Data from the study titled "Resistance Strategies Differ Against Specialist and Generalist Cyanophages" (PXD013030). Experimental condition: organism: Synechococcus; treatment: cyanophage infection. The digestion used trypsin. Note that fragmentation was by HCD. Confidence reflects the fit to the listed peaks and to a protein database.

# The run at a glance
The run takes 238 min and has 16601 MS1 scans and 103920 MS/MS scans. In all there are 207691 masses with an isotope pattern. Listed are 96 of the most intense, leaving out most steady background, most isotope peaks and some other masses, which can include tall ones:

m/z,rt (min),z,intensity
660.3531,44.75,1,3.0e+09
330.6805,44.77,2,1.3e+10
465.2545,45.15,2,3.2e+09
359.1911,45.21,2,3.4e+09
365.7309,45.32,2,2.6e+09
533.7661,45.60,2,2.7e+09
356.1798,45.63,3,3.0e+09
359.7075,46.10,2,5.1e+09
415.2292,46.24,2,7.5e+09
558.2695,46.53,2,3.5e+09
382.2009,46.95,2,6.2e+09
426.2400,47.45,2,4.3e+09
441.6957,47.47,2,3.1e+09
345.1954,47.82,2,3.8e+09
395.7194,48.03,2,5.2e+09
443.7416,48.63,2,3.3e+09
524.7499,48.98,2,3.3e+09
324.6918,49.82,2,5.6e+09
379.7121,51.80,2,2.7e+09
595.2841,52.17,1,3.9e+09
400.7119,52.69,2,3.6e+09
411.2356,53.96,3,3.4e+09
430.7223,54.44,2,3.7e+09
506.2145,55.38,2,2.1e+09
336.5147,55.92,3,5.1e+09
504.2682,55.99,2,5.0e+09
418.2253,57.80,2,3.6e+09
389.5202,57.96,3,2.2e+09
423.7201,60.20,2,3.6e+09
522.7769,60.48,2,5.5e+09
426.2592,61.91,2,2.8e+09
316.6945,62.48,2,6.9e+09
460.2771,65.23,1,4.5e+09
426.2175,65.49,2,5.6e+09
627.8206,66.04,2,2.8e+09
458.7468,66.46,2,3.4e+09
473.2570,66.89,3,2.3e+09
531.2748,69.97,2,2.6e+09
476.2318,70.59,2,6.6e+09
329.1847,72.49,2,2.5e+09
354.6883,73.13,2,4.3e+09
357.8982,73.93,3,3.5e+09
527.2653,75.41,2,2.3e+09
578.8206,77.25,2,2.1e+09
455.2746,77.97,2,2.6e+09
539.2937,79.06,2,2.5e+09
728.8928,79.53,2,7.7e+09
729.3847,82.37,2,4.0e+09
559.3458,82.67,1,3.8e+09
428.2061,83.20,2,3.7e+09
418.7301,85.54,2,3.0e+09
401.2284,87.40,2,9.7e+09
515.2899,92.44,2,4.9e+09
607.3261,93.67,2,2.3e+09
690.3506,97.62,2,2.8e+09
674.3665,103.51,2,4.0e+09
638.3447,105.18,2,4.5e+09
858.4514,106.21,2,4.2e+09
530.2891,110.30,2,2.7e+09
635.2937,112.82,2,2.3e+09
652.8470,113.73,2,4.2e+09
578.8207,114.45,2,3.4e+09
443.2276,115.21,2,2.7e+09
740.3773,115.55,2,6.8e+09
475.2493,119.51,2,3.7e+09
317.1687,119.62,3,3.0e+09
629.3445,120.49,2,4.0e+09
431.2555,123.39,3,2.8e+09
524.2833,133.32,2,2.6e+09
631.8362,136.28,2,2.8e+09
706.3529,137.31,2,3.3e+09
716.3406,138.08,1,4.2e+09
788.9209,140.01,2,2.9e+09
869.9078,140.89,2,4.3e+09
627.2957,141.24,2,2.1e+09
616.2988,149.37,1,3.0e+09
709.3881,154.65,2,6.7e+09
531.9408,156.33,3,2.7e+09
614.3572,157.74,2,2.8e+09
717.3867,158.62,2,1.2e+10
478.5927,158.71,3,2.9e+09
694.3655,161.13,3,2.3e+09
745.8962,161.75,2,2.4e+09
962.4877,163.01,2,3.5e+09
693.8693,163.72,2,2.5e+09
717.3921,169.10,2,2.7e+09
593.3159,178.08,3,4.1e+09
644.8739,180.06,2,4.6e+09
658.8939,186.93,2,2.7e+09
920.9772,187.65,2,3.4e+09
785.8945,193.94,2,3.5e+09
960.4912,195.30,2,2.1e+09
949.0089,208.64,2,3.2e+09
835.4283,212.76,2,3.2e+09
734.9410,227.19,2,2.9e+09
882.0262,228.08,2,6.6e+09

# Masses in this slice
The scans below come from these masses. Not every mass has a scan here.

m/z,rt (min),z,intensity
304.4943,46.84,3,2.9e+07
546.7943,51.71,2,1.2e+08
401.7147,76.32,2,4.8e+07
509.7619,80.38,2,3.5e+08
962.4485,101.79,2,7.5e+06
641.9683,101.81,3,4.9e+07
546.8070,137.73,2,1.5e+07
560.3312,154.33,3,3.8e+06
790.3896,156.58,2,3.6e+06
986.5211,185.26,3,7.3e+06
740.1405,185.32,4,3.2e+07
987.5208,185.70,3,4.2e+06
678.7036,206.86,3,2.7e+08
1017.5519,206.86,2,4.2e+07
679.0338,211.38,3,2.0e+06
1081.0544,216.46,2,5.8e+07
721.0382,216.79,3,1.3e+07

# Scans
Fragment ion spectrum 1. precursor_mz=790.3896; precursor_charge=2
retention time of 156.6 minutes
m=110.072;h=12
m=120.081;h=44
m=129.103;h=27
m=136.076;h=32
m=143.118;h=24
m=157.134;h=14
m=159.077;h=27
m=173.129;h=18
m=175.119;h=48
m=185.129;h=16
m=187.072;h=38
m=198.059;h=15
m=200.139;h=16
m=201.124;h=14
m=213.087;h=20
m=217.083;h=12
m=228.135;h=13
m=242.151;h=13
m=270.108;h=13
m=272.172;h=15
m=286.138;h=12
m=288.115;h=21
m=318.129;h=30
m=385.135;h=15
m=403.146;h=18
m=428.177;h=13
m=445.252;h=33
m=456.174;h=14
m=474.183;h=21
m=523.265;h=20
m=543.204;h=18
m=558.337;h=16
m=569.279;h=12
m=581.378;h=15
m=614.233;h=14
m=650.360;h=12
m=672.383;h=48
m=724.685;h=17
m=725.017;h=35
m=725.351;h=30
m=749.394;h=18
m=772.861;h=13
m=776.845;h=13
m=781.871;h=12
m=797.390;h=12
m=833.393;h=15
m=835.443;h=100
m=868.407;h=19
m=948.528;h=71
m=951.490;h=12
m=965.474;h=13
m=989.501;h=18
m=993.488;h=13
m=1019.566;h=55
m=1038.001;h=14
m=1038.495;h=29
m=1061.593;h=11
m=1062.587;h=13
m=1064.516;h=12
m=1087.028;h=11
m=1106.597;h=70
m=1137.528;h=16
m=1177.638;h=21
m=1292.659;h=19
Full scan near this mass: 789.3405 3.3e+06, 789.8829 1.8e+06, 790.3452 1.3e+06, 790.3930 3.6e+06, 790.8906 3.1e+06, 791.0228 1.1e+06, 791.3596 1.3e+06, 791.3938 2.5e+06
Best hit: DATDASALYNLGNVR (prob. 0.99)
Identified fragments:
  136.076 Imm-Y
  157.134 int AL-CO
  159.077 a2
  175.119 y1
  185.129 int AL
  187.072 b2
  200.139 int NL-CO
  217.083 int TD
  228.135 int NL
  270.108 b3-H2O
  385.135 b4-H2O
  403.146 b4
  445.252 y4
  456.174 b5-H2O
  474.183 b5
  543.204 b6-H2O
  558.337 y5
  672.383 y6
  781.871 prec-NH3(2+)
  835.443 y7
  948.528 y8
  1019.566 y9
  1106.597 y10
  1177.638 y11
  1292.659 y12

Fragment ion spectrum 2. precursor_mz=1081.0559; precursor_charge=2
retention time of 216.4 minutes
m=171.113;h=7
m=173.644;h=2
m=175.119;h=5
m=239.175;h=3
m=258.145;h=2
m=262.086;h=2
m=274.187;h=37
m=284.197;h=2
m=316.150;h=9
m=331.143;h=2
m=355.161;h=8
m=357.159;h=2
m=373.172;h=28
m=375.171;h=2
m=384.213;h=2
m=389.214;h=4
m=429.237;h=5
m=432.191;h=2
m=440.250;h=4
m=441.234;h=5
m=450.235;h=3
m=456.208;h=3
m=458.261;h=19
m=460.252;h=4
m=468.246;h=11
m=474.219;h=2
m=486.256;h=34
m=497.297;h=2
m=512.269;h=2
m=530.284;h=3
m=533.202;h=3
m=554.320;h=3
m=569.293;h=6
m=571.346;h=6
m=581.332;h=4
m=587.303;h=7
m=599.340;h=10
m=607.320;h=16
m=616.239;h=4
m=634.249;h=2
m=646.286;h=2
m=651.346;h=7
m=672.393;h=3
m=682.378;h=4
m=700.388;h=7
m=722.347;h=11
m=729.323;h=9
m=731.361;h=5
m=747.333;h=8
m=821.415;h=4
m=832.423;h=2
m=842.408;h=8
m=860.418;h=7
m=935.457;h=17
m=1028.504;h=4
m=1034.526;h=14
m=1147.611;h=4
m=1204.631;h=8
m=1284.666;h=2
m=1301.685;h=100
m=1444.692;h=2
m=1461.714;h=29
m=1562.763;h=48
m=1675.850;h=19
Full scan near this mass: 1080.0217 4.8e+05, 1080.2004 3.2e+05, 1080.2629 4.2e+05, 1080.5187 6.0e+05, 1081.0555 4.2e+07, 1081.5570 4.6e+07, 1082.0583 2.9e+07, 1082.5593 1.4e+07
Best hit: GISDIITC[Carbamidomethyl]PGLVNVDFADVR (prob. 0.99)
Identified fragments:
  171.113 b2
  175.119 y1
  258.145 b3
  262.086 int TC[Carbamidomethyl]
  274.187 y2
  316.150 int ISD
  355.161 b4-H2O
  357.159 int ITC[Carbamidomethyl]-H2O
  373.172 b4
  375.171 int ITC[Carbamidomethyl]
  389.214 y3
  429.237 int ISDI
  458.261 a5
  460.252 y4
  468.246 b5-H2O
  486.256 b5
  571.346 a6
  581.332 b6-H2O
  599.340 b6
  607.320 y5
  651.346 y12(2+)
  672.393 a7
  682.378 b7-H2O
  700.388 b7
  722.347 y6
  731.361 y13(2+)
  821.415 y7
  832.423 a8
  842.408 b8-H2O
  860.418 b8
  935.457 y8
  1034.526 y9
  1147.611 y10
  1204.631 y11
  1284.666 y12-NH3
  1301.685 y12
  1444.692 y13-NH3
  1461.714 y13
  1562.763 y14
  1675.850 y15

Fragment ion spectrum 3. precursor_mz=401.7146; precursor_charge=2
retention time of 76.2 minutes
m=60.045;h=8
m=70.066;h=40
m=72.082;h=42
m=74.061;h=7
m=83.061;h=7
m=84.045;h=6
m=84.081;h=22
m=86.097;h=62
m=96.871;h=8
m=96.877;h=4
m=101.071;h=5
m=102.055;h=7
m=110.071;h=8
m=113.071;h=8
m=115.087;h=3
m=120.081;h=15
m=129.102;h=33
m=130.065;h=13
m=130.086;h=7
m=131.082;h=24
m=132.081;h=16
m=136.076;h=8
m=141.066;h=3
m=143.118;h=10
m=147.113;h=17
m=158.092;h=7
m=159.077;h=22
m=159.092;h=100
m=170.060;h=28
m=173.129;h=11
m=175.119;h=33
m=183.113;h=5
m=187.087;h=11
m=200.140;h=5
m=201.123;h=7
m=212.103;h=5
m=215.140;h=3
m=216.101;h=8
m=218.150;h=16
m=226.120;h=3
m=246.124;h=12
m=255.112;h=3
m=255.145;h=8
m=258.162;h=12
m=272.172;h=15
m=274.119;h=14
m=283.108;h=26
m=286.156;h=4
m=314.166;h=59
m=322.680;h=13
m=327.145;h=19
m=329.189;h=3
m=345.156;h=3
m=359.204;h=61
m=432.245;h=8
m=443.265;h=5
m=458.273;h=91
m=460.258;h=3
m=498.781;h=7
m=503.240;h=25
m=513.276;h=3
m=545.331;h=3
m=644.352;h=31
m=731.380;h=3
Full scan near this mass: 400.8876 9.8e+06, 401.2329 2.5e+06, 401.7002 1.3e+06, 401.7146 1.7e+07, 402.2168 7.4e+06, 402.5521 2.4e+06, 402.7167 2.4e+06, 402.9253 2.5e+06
Best hit: ASWVSPR (prob. 0.99)
Identified fragments:
  60.045 Imm-S
  70.066 Imm-P
  72.082 Imm-V
  131.082 a2
  141.066 b2-H2O
  158.092 y1-NH3
  159.077 b2
  159.092 Imm-W
  175.119 y1
  246.124 int SW-CO
  255.145 y2-NH3
  258.162 int WV-CO
  272.172 y2
  274.119 int SW
  286.156 int WV
  314.166 y5-NH3(2+)
  322.680 y5(2+)
  327.145 b3-H2O
  345.156 b3
  359.204 y3
  458.273 y4
  644.352 y5
  731.380 y6

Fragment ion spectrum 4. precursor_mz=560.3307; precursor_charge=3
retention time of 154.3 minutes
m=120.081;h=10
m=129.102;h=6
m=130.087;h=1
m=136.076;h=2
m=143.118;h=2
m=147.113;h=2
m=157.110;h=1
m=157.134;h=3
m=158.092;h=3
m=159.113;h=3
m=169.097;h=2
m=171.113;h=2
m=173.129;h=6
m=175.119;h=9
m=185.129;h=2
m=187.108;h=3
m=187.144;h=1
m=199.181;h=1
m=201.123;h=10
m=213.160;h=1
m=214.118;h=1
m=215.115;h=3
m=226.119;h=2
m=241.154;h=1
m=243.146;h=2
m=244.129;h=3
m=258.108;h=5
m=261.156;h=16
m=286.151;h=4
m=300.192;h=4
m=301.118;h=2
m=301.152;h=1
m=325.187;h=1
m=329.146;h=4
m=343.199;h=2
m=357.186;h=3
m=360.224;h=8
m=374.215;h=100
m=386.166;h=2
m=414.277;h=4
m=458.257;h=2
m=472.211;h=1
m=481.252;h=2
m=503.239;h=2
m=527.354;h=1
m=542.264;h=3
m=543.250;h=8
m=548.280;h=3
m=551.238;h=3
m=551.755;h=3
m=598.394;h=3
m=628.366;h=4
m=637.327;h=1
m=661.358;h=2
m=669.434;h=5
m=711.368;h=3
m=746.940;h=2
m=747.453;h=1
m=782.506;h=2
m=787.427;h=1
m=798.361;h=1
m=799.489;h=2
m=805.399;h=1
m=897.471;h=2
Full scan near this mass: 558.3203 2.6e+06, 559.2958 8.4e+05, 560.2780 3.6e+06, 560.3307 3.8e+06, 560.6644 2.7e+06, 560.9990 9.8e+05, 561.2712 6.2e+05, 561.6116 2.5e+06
Best hit: VSPEKADAVLAALPAVK (prob. 0.90)
Identified fragments:
  129.102 y1-H2O
  130.087 y1-NH3
  147.113 y1
  159.113 y3(2+)
  169.097 b2-H2O
  187.108 b2
  300.192 y3-NH3
  414.277 y4
  527.354 y5
  598.394 y6
  669.434 y7
  746.940 y15(2+)
  782.506 y8
  897.471 b9

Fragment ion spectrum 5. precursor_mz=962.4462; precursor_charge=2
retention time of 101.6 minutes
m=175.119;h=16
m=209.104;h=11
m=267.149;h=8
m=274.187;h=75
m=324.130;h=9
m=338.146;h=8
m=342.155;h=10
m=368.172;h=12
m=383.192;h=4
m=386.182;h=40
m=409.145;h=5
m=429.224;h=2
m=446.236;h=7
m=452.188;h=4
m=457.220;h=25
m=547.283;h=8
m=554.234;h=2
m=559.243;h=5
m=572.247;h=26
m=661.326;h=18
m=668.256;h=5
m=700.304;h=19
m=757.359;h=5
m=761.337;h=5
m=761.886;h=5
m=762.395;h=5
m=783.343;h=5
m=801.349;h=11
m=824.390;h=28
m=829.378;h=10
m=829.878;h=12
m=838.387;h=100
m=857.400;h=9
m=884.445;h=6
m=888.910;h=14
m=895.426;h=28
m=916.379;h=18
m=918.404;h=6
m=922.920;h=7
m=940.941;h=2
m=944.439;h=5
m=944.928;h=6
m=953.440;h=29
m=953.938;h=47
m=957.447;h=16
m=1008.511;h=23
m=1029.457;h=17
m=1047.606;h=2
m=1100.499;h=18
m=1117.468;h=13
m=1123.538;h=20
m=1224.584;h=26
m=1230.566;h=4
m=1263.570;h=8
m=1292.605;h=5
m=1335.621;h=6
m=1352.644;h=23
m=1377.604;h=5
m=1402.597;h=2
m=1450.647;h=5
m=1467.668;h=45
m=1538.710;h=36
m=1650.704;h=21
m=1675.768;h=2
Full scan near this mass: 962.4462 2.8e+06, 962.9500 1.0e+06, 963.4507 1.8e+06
Best hit: FTHADQTDLAYNTGDVR (prob. 0.99)
Identified fragments:
  175.119 y1
  209.104 int HA
  274.187 y2
  324.130 int HAD
  368.172 b3-H2O
  386.182 b3
  429.224 a4
  446.236 y4
  452.188 int HADQ
  457.220 b4
  547.283 y5
  554.234 b5-H2O
  572.247 b5
  661.326 y6
  700.304 b6
  783.343 b7-H2O
  801.349 b7
  824.390 y7
  829.378 y15-H2O(2+)
  829.878 y15-NH3(2+)
  838.387 y15(2+)
  888.910 y16(2+)
  895.426 y8
  916.379 b8
  953.440 prec-H2O(2+)
  953.938 prec-NH3(2+)
  1008.511 y9
  1029.457 b9
  1100.499 b10
  1123.538 y10
  1224.584 y11
  1263.570 b11
  1335.621 y12-NH3
  1352.644 y12
  1377.604 b12
  1450.647 y13-NH3
  1467.668 y13
  1538.710 y14
  1650.704 b15
  1675.768 y15

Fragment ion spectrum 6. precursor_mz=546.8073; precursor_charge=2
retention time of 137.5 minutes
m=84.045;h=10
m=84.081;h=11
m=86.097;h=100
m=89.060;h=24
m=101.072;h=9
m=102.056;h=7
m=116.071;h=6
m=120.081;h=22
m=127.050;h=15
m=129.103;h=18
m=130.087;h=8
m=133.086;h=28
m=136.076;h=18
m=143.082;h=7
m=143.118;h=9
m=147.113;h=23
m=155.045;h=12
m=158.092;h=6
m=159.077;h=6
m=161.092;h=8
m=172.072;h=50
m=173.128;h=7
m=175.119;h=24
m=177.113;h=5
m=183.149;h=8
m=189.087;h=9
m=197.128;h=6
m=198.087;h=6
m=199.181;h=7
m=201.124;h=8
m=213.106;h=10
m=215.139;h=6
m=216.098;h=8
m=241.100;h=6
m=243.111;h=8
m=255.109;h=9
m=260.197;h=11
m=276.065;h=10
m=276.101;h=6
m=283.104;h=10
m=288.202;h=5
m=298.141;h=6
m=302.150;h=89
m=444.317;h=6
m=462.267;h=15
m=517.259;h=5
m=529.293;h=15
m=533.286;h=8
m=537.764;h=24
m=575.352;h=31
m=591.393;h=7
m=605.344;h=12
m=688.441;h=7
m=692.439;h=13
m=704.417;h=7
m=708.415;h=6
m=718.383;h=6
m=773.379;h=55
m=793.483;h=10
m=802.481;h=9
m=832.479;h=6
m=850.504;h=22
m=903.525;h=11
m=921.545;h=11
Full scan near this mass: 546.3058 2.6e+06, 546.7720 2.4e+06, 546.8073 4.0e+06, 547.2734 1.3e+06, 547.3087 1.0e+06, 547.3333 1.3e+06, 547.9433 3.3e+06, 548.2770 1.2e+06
Best hit: GNAGTTFALLK (prob. 0.99)
Identified fragments:
  84.081 Imm-K-NH3
  86.097 Imm-L/I
  120.081 Imm-F
  129.103 y1-H2O
  130.087 y1-NH3
  147.113 y1
  155.045 b2-NH3
  172.072 b2
  243.111 b3
  260.197 y2
  283.104 b4-NH3
  444.317 y4
  591.393 y5
  692.439 y6
  793.483 y7
  850.504 y8
  903.525 y9-H2O
  921.545 y9

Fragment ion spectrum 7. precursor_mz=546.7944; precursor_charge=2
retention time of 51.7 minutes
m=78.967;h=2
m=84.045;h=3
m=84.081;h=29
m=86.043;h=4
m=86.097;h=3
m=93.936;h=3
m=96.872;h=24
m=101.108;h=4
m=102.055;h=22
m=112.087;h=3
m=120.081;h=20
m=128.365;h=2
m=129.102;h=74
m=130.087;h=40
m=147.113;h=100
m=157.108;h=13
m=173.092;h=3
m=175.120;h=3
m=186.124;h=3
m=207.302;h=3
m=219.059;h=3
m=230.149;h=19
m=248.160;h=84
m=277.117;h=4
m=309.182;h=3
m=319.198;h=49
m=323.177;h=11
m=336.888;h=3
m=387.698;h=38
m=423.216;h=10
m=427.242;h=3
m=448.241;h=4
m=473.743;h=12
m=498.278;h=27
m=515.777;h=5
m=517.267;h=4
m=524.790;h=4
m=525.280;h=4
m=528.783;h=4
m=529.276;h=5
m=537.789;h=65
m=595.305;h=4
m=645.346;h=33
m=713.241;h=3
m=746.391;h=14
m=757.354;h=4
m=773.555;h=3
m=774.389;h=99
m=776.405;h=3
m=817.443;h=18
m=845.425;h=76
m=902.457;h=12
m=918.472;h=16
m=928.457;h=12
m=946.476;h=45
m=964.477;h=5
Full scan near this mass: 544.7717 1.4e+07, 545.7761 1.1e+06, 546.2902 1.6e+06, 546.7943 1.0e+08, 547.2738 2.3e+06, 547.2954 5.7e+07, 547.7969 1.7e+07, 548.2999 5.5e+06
Best hit: RQAAAFEATK (prob. 0.99)
Identified fragments:
  84.045 Imm-E-H2O
  84.081 Imm-K-NH3
  101.108 Imm-K
  102.055 Imm-E
  112.087 Imm-R-NH3
  120.081 Imm-F
  129.102 y1-H2O
  130.087 y1-NH3
  147.113 y1
  173.092 int AT
  230.149 y2-H2O
  248.160 y2
  277.117 int FE
  319.198 y3
  323.177 b6(2+)
  387.698 b7(2+)
  423.216 b8(2+)
  427.242 b4
  448.241 y4
  473.743 b9(2+)
  498.278 b5
  537.789 prec-H2O(2+)
  595.305 y5
  645.346 b6
  746.391 a7
  774.389 b7
  845.425 b8
  918.472 y9-H2O
  928.457 b9-H2O
  946.476 b9

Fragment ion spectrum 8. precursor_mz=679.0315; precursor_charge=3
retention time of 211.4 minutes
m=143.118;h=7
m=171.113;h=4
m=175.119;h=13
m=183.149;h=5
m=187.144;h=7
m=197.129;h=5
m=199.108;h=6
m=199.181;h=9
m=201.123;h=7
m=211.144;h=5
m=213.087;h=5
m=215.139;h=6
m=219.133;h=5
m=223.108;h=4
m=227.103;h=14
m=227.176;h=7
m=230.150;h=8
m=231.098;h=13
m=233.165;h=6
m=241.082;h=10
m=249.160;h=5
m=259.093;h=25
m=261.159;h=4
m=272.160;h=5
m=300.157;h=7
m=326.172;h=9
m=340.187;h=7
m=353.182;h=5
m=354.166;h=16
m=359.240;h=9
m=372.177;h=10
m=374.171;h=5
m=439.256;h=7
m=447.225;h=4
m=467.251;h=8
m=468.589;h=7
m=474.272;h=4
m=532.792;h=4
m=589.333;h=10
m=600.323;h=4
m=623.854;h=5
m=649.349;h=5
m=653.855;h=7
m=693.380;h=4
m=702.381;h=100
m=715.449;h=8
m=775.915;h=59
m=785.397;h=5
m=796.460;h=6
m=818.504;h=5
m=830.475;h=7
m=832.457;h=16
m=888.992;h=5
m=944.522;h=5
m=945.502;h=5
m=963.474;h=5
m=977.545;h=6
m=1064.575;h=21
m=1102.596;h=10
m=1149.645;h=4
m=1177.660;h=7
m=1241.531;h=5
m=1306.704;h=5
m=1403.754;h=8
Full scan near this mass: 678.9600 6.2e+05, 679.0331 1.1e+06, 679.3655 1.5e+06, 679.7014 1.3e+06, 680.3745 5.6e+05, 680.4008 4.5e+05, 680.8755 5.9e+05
Best hit: EQ[Deamidated]IIFPEISFDKIDAIR (prob. 0.98)
Identified fragments:
  175.119 y1
  199.108 int PE-CO
  199.181 int II-CO
  201.123 int IS
  227.103 int PE
  227.176 int II
  231.098 a2
  233.165 int IF-CO
  241.082 b2-H2O
  259.093 b2
  261.159 int IF
  300.157 int IDA
  340.187 int PEI
  354.166 b3-H2O
  359.240 y3
  372.177 b3
  374.171 int FPE
  467.251 b4-H2O
  474.272 y4
  532.792 y9(2+)
  589.333 y10(2+)
  653.855 y11(2+)
  693.380 y12-H2O(2+)
  702.381 y12(2+)
  715.449 y6
  775.915 y13(2+)
  830.475 y7
  832.457 y14(2+)
  888.992 y15(2+)
  944.522 y16-H2O(2+)
  977.545 y8
  1064.575 y9
  1177.660 y10
  1306.704 y11
  1403.754 y12

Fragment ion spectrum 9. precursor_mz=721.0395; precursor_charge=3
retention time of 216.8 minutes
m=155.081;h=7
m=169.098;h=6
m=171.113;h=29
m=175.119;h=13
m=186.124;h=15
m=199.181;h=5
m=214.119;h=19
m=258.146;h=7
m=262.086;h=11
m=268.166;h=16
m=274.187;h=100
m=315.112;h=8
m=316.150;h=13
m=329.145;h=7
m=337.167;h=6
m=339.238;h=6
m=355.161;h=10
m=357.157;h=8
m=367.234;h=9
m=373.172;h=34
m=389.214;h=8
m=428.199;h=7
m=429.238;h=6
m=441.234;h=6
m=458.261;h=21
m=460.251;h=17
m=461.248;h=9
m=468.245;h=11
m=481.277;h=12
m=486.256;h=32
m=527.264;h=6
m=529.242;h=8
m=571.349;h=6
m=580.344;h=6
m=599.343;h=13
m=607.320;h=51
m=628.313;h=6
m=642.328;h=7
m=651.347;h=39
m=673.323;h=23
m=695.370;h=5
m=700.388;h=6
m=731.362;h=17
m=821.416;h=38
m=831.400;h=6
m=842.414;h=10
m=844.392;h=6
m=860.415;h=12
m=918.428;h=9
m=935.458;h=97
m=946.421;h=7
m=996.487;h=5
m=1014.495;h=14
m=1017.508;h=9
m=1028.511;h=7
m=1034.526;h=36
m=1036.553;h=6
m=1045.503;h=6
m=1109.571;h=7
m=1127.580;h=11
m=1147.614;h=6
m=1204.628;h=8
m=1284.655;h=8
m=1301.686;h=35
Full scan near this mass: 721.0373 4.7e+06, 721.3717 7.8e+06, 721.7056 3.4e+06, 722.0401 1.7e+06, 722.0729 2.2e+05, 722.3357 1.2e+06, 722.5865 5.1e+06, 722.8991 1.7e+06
The same neutral mass as scan 2, in a different charge state and at about the same time. The peaks in common include that scan's y7, y8, y9, y10, y11, y12, y12(2+) and y13(2+).
Best hit: GISDIITC[Carbamidomethyl]PGLVNVDFADVR (prob. 0.99)
Identified fragments:
  155.081 int PG
  171.113 b2
  175.119 y1
  186.124 int VN-CO
  214.119 int VN
  258.146 b3
  262.086 int TC[Carbamidomethyl]
  268.166 int PGL
  274.187 y2
  315.112 int C[Carbamidomethyl]PG
  316.150 int ISD
  329.145 int NVD
  355.161 b4-H2O
  367.234 int PGLV
  373.172 b4
  389.214 y3
  428.199 int C[Carbamidomethyl]PGL
  429.238 int ISDI
  458.261 a5
  460.251 y4
  468.245 b5-H2O
  481.277 int PGLVN
  486.256 b5
  571.349 a6
  580.344 int PGLVNV
  599.343 b6
  607.320 y5
  651.347 y12(2+)
  700.388 b7
  731.362 y13(2+)
  821.416 y7
  842.414 b8-H2O
  860.415 b8
  918.428 y8-NH3
  935.458 y8
  996.487 b10-H2O
  1014.495 b10
  1017.508 y9-NH3
  1034.526 y9
  1109.571 b11-H2O
  1127.580 b11
  1147.614 y10
  1204.628 y11
  1284.655 y12-NH3
  1301.686 y12

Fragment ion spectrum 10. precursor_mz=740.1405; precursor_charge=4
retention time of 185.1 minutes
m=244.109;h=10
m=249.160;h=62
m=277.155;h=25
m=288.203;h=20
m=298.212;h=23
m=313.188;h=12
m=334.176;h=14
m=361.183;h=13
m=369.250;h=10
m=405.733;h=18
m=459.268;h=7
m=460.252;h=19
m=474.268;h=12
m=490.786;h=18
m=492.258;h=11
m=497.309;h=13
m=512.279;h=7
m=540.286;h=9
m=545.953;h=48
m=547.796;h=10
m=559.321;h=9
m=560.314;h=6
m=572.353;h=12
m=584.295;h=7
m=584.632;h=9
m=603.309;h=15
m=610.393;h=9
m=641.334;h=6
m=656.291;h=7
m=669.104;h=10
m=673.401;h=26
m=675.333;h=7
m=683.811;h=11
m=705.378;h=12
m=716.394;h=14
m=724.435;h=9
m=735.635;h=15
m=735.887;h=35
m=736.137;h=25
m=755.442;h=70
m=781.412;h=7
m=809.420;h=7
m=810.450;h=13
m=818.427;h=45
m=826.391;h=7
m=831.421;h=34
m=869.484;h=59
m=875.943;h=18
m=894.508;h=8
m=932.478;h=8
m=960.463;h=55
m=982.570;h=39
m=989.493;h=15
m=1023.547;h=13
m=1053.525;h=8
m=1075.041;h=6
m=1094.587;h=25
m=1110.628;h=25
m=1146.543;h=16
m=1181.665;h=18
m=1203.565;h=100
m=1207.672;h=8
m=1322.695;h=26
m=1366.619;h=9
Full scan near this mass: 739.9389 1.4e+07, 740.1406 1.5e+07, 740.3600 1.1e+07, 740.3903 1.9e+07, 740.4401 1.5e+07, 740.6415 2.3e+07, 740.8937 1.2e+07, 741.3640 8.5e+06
Best hit: GLDERPLLEAIDPEKDADGLHTLNLGR (prob. 0.99)
Identified fragments:
  405.733 y7(2+)
  459.268 y4
  490.786 y9(2+)
  512.279 b9(2+)
  545.953 y15(3+)
  547.796 b10(2+)
  572.353 y5
  584.295 y16(3+)
  584.632 y16(3+)+i
  641.334 y12(2+)
  656.291 int PEKDAD
  673.401 y6
  705.378 y13(2+)
  735.635 prec-H2O(4+)
  735.887 prec-NH3(4+)
  736.137 prec-NH3(4+)+i
  809.420 y15-H2O(2+)
  818.427 y15(2+)
  875.943 y16(2+)
  894.508 b8
  932.478 y17(2+)
  989.493 b18(2+)
  1023.547 b9
  1094.587 b10
  1207.672 b11
  1322.695 b12
Looks chimeric with: LALAQLNPVVGDLR/2 at m/z 739.94, with y2 288.203, b3 298.212, b4 369.250, y4 460.252, b5 497.309, y5 559.321, b6 610.393, b7 724.435, y7 755.442, y8 869.484, y9 982.570, y10 1110.628, y11 1181.665

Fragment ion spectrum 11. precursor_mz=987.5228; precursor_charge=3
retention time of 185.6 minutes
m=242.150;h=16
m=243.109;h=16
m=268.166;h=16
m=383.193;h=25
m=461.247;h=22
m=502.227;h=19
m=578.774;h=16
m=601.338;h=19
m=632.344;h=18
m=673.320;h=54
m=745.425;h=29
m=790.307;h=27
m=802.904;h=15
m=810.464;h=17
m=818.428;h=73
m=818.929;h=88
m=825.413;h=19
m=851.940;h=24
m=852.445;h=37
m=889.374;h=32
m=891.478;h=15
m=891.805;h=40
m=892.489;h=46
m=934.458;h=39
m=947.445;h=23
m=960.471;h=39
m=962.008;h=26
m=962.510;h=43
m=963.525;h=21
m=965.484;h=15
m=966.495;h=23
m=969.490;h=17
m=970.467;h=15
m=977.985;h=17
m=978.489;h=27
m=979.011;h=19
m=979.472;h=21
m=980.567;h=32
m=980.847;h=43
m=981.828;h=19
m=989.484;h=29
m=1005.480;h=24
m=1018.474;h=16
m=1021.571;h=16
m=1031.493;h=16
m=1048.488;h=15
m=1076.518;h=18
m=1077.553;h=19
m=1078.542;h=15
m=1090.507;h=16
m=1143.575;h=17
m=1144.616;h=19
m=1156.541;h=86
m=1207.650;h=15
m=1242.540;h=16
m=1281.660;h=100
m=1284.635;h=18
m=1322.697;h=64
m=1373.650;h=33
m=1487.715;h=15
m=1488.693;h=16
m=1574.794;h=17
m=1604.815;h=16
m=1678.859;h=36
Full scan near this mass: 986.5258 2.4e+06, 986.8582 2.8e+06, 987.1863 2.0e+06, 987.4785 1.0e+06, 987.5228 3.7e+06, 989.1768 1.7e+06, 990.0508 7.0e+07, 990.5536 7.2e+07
Best hit: GLDERPLLEAIDPEKDADGLHTLNLGR with an M+3 precursor (prob. 0.60)
Identified fragments:
  810.464 y7
  818.428 y15(2+)
  818.929 y15(2+)+i
  891.478 y24(3+)
  891.805 y24(3+)+i
  980.567 y9
  980.847 prec-NH3(3+)
  1077.553 b10-NH3
  1281.660 y12
  1322.697 b12

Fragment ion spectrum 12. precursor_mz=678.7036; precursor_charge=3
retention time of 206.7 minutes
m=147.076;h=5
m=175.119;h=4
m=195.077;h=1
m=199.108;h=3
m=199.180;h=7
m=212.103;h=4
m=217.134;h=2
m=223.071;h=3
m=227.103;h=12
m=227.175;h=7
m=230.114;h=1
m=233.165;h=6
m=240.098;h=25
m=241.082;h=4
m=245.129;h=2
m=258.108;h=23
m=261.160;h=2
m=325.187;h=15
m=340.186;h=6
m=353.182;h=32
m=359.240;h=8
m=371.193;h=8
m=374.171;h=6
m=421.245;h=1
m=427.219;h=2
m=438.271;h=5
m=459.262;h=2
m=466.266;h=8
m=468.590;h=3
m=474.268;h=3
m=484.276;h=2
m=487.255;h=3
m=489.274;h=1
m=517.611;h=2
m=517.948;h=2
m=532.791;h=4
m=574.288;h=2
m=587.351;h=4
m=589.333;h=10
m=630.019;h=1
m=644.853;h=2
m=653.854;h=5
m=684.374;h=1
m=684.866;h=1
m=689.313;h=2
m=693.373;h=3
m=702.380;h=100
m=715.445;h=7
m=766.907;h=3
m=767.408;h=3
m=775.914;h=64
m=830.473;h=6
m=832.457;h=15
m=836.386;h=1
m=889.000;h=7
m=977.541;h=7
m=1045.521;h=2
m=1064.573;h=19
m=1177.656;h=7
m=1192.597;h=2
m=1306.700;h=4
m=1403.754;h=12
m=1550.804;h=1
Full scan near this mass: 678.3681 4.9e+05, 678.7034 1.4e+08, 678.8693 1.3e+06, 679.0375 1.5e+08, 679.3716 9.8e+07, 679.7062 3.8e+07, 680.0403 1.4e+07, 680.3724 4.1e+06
Against scan 8, this peptide measures about 0.98 Da lighter. Shared peaks include scan 8's y10(2+), y11, y11(2+), y12, y12(2+), y13(2+), y14(2+) and y15(2+). Shifted by that mass: scan 8's b2 to 258.108, b3 to 371.193.
Best hit: EQIIFPEISFDKIDAIR (prob. 0.99)
Identified fragments:
  175.119 y1
  199.108 int PE-CO
  199.180 int II-CO
  217.134 int FP-CO
  227.103 int PE
  227.175 int II
  230.114 a2
  233.165 int IF-CO
  240.098 b2-H2O
  241.082 b2-NH3
  245.129 int FP
  258.108 b2
  261.160 int IF
  340.186 int PEI
  353.182 b3-H2O
  359.240 y3
  371.193 b3
  374.171 int FPE
  427.219 int PEIS
  466.266 b4-H2O
  474.268 y4
  484.276 b4
  487.255 int IFPE
  489.274 y8(2+)
  532.791 y9(2+)
  574.288 int PEISF
  587.351 y5
  589.333 y10(2+)
  644.853 y11-H2O(2+)
  653.854 y11(2+)
  689.313 int PEISFD
  693.373 y12-H2O(2+)
  702.380 y12(2+)
  715.445 y6
  766.907 y13-H2O(2+)
  767.408 y13-NH3(2+)
  775.914 y13(2+)
  830.473 y7
  832.457 y14(2+)
  889.000 y15(2+)
  977.541 y8
  1064.573 y9
  1177.656 y10
  1306.700 y11
  1403.754 y12

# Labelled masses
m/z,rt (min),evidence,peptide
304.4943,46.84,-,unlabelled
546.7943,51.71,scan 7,RQAAAFEATK
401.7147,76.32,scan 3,ASWVSPR
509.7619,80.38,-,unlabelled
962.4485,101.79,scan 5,FTHADQTDLAYNTGDVR
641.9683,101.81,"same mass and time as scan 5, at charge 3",FTHADQTDLAYNTGDVR
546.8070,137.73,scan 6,GNAGTTFALLK
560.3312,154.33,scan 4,VSPEKADAVLAALPAVK
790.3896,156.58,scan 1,DATDASALYNLGNVR
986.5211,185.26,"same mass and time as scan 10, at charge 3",GLDERPLLEAIDPEKDADGLHTLNLGR
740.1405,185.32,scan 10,GLDERPLLEAIDPEKDADGLHTLNLGR
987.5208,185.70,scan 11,GLDERPLLEAIDPEKDADGLHTLNLGR with an M+3 precursor (uncertain)
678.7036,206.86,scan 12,EQIIFPEISFDKIDAIR
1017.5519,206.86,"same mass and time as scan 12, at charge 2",EQIIFPEISFDKIDAIR
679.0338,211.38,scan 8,EQ[Deamidated]IIFPEISFDKIDAIR
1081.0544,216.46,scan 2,GISDIITC[Carbamidomethyl]PGLVNVDFADVR
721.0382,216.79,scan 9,GISDIITC[Carbamidomethyl]PGLVNVDFADVR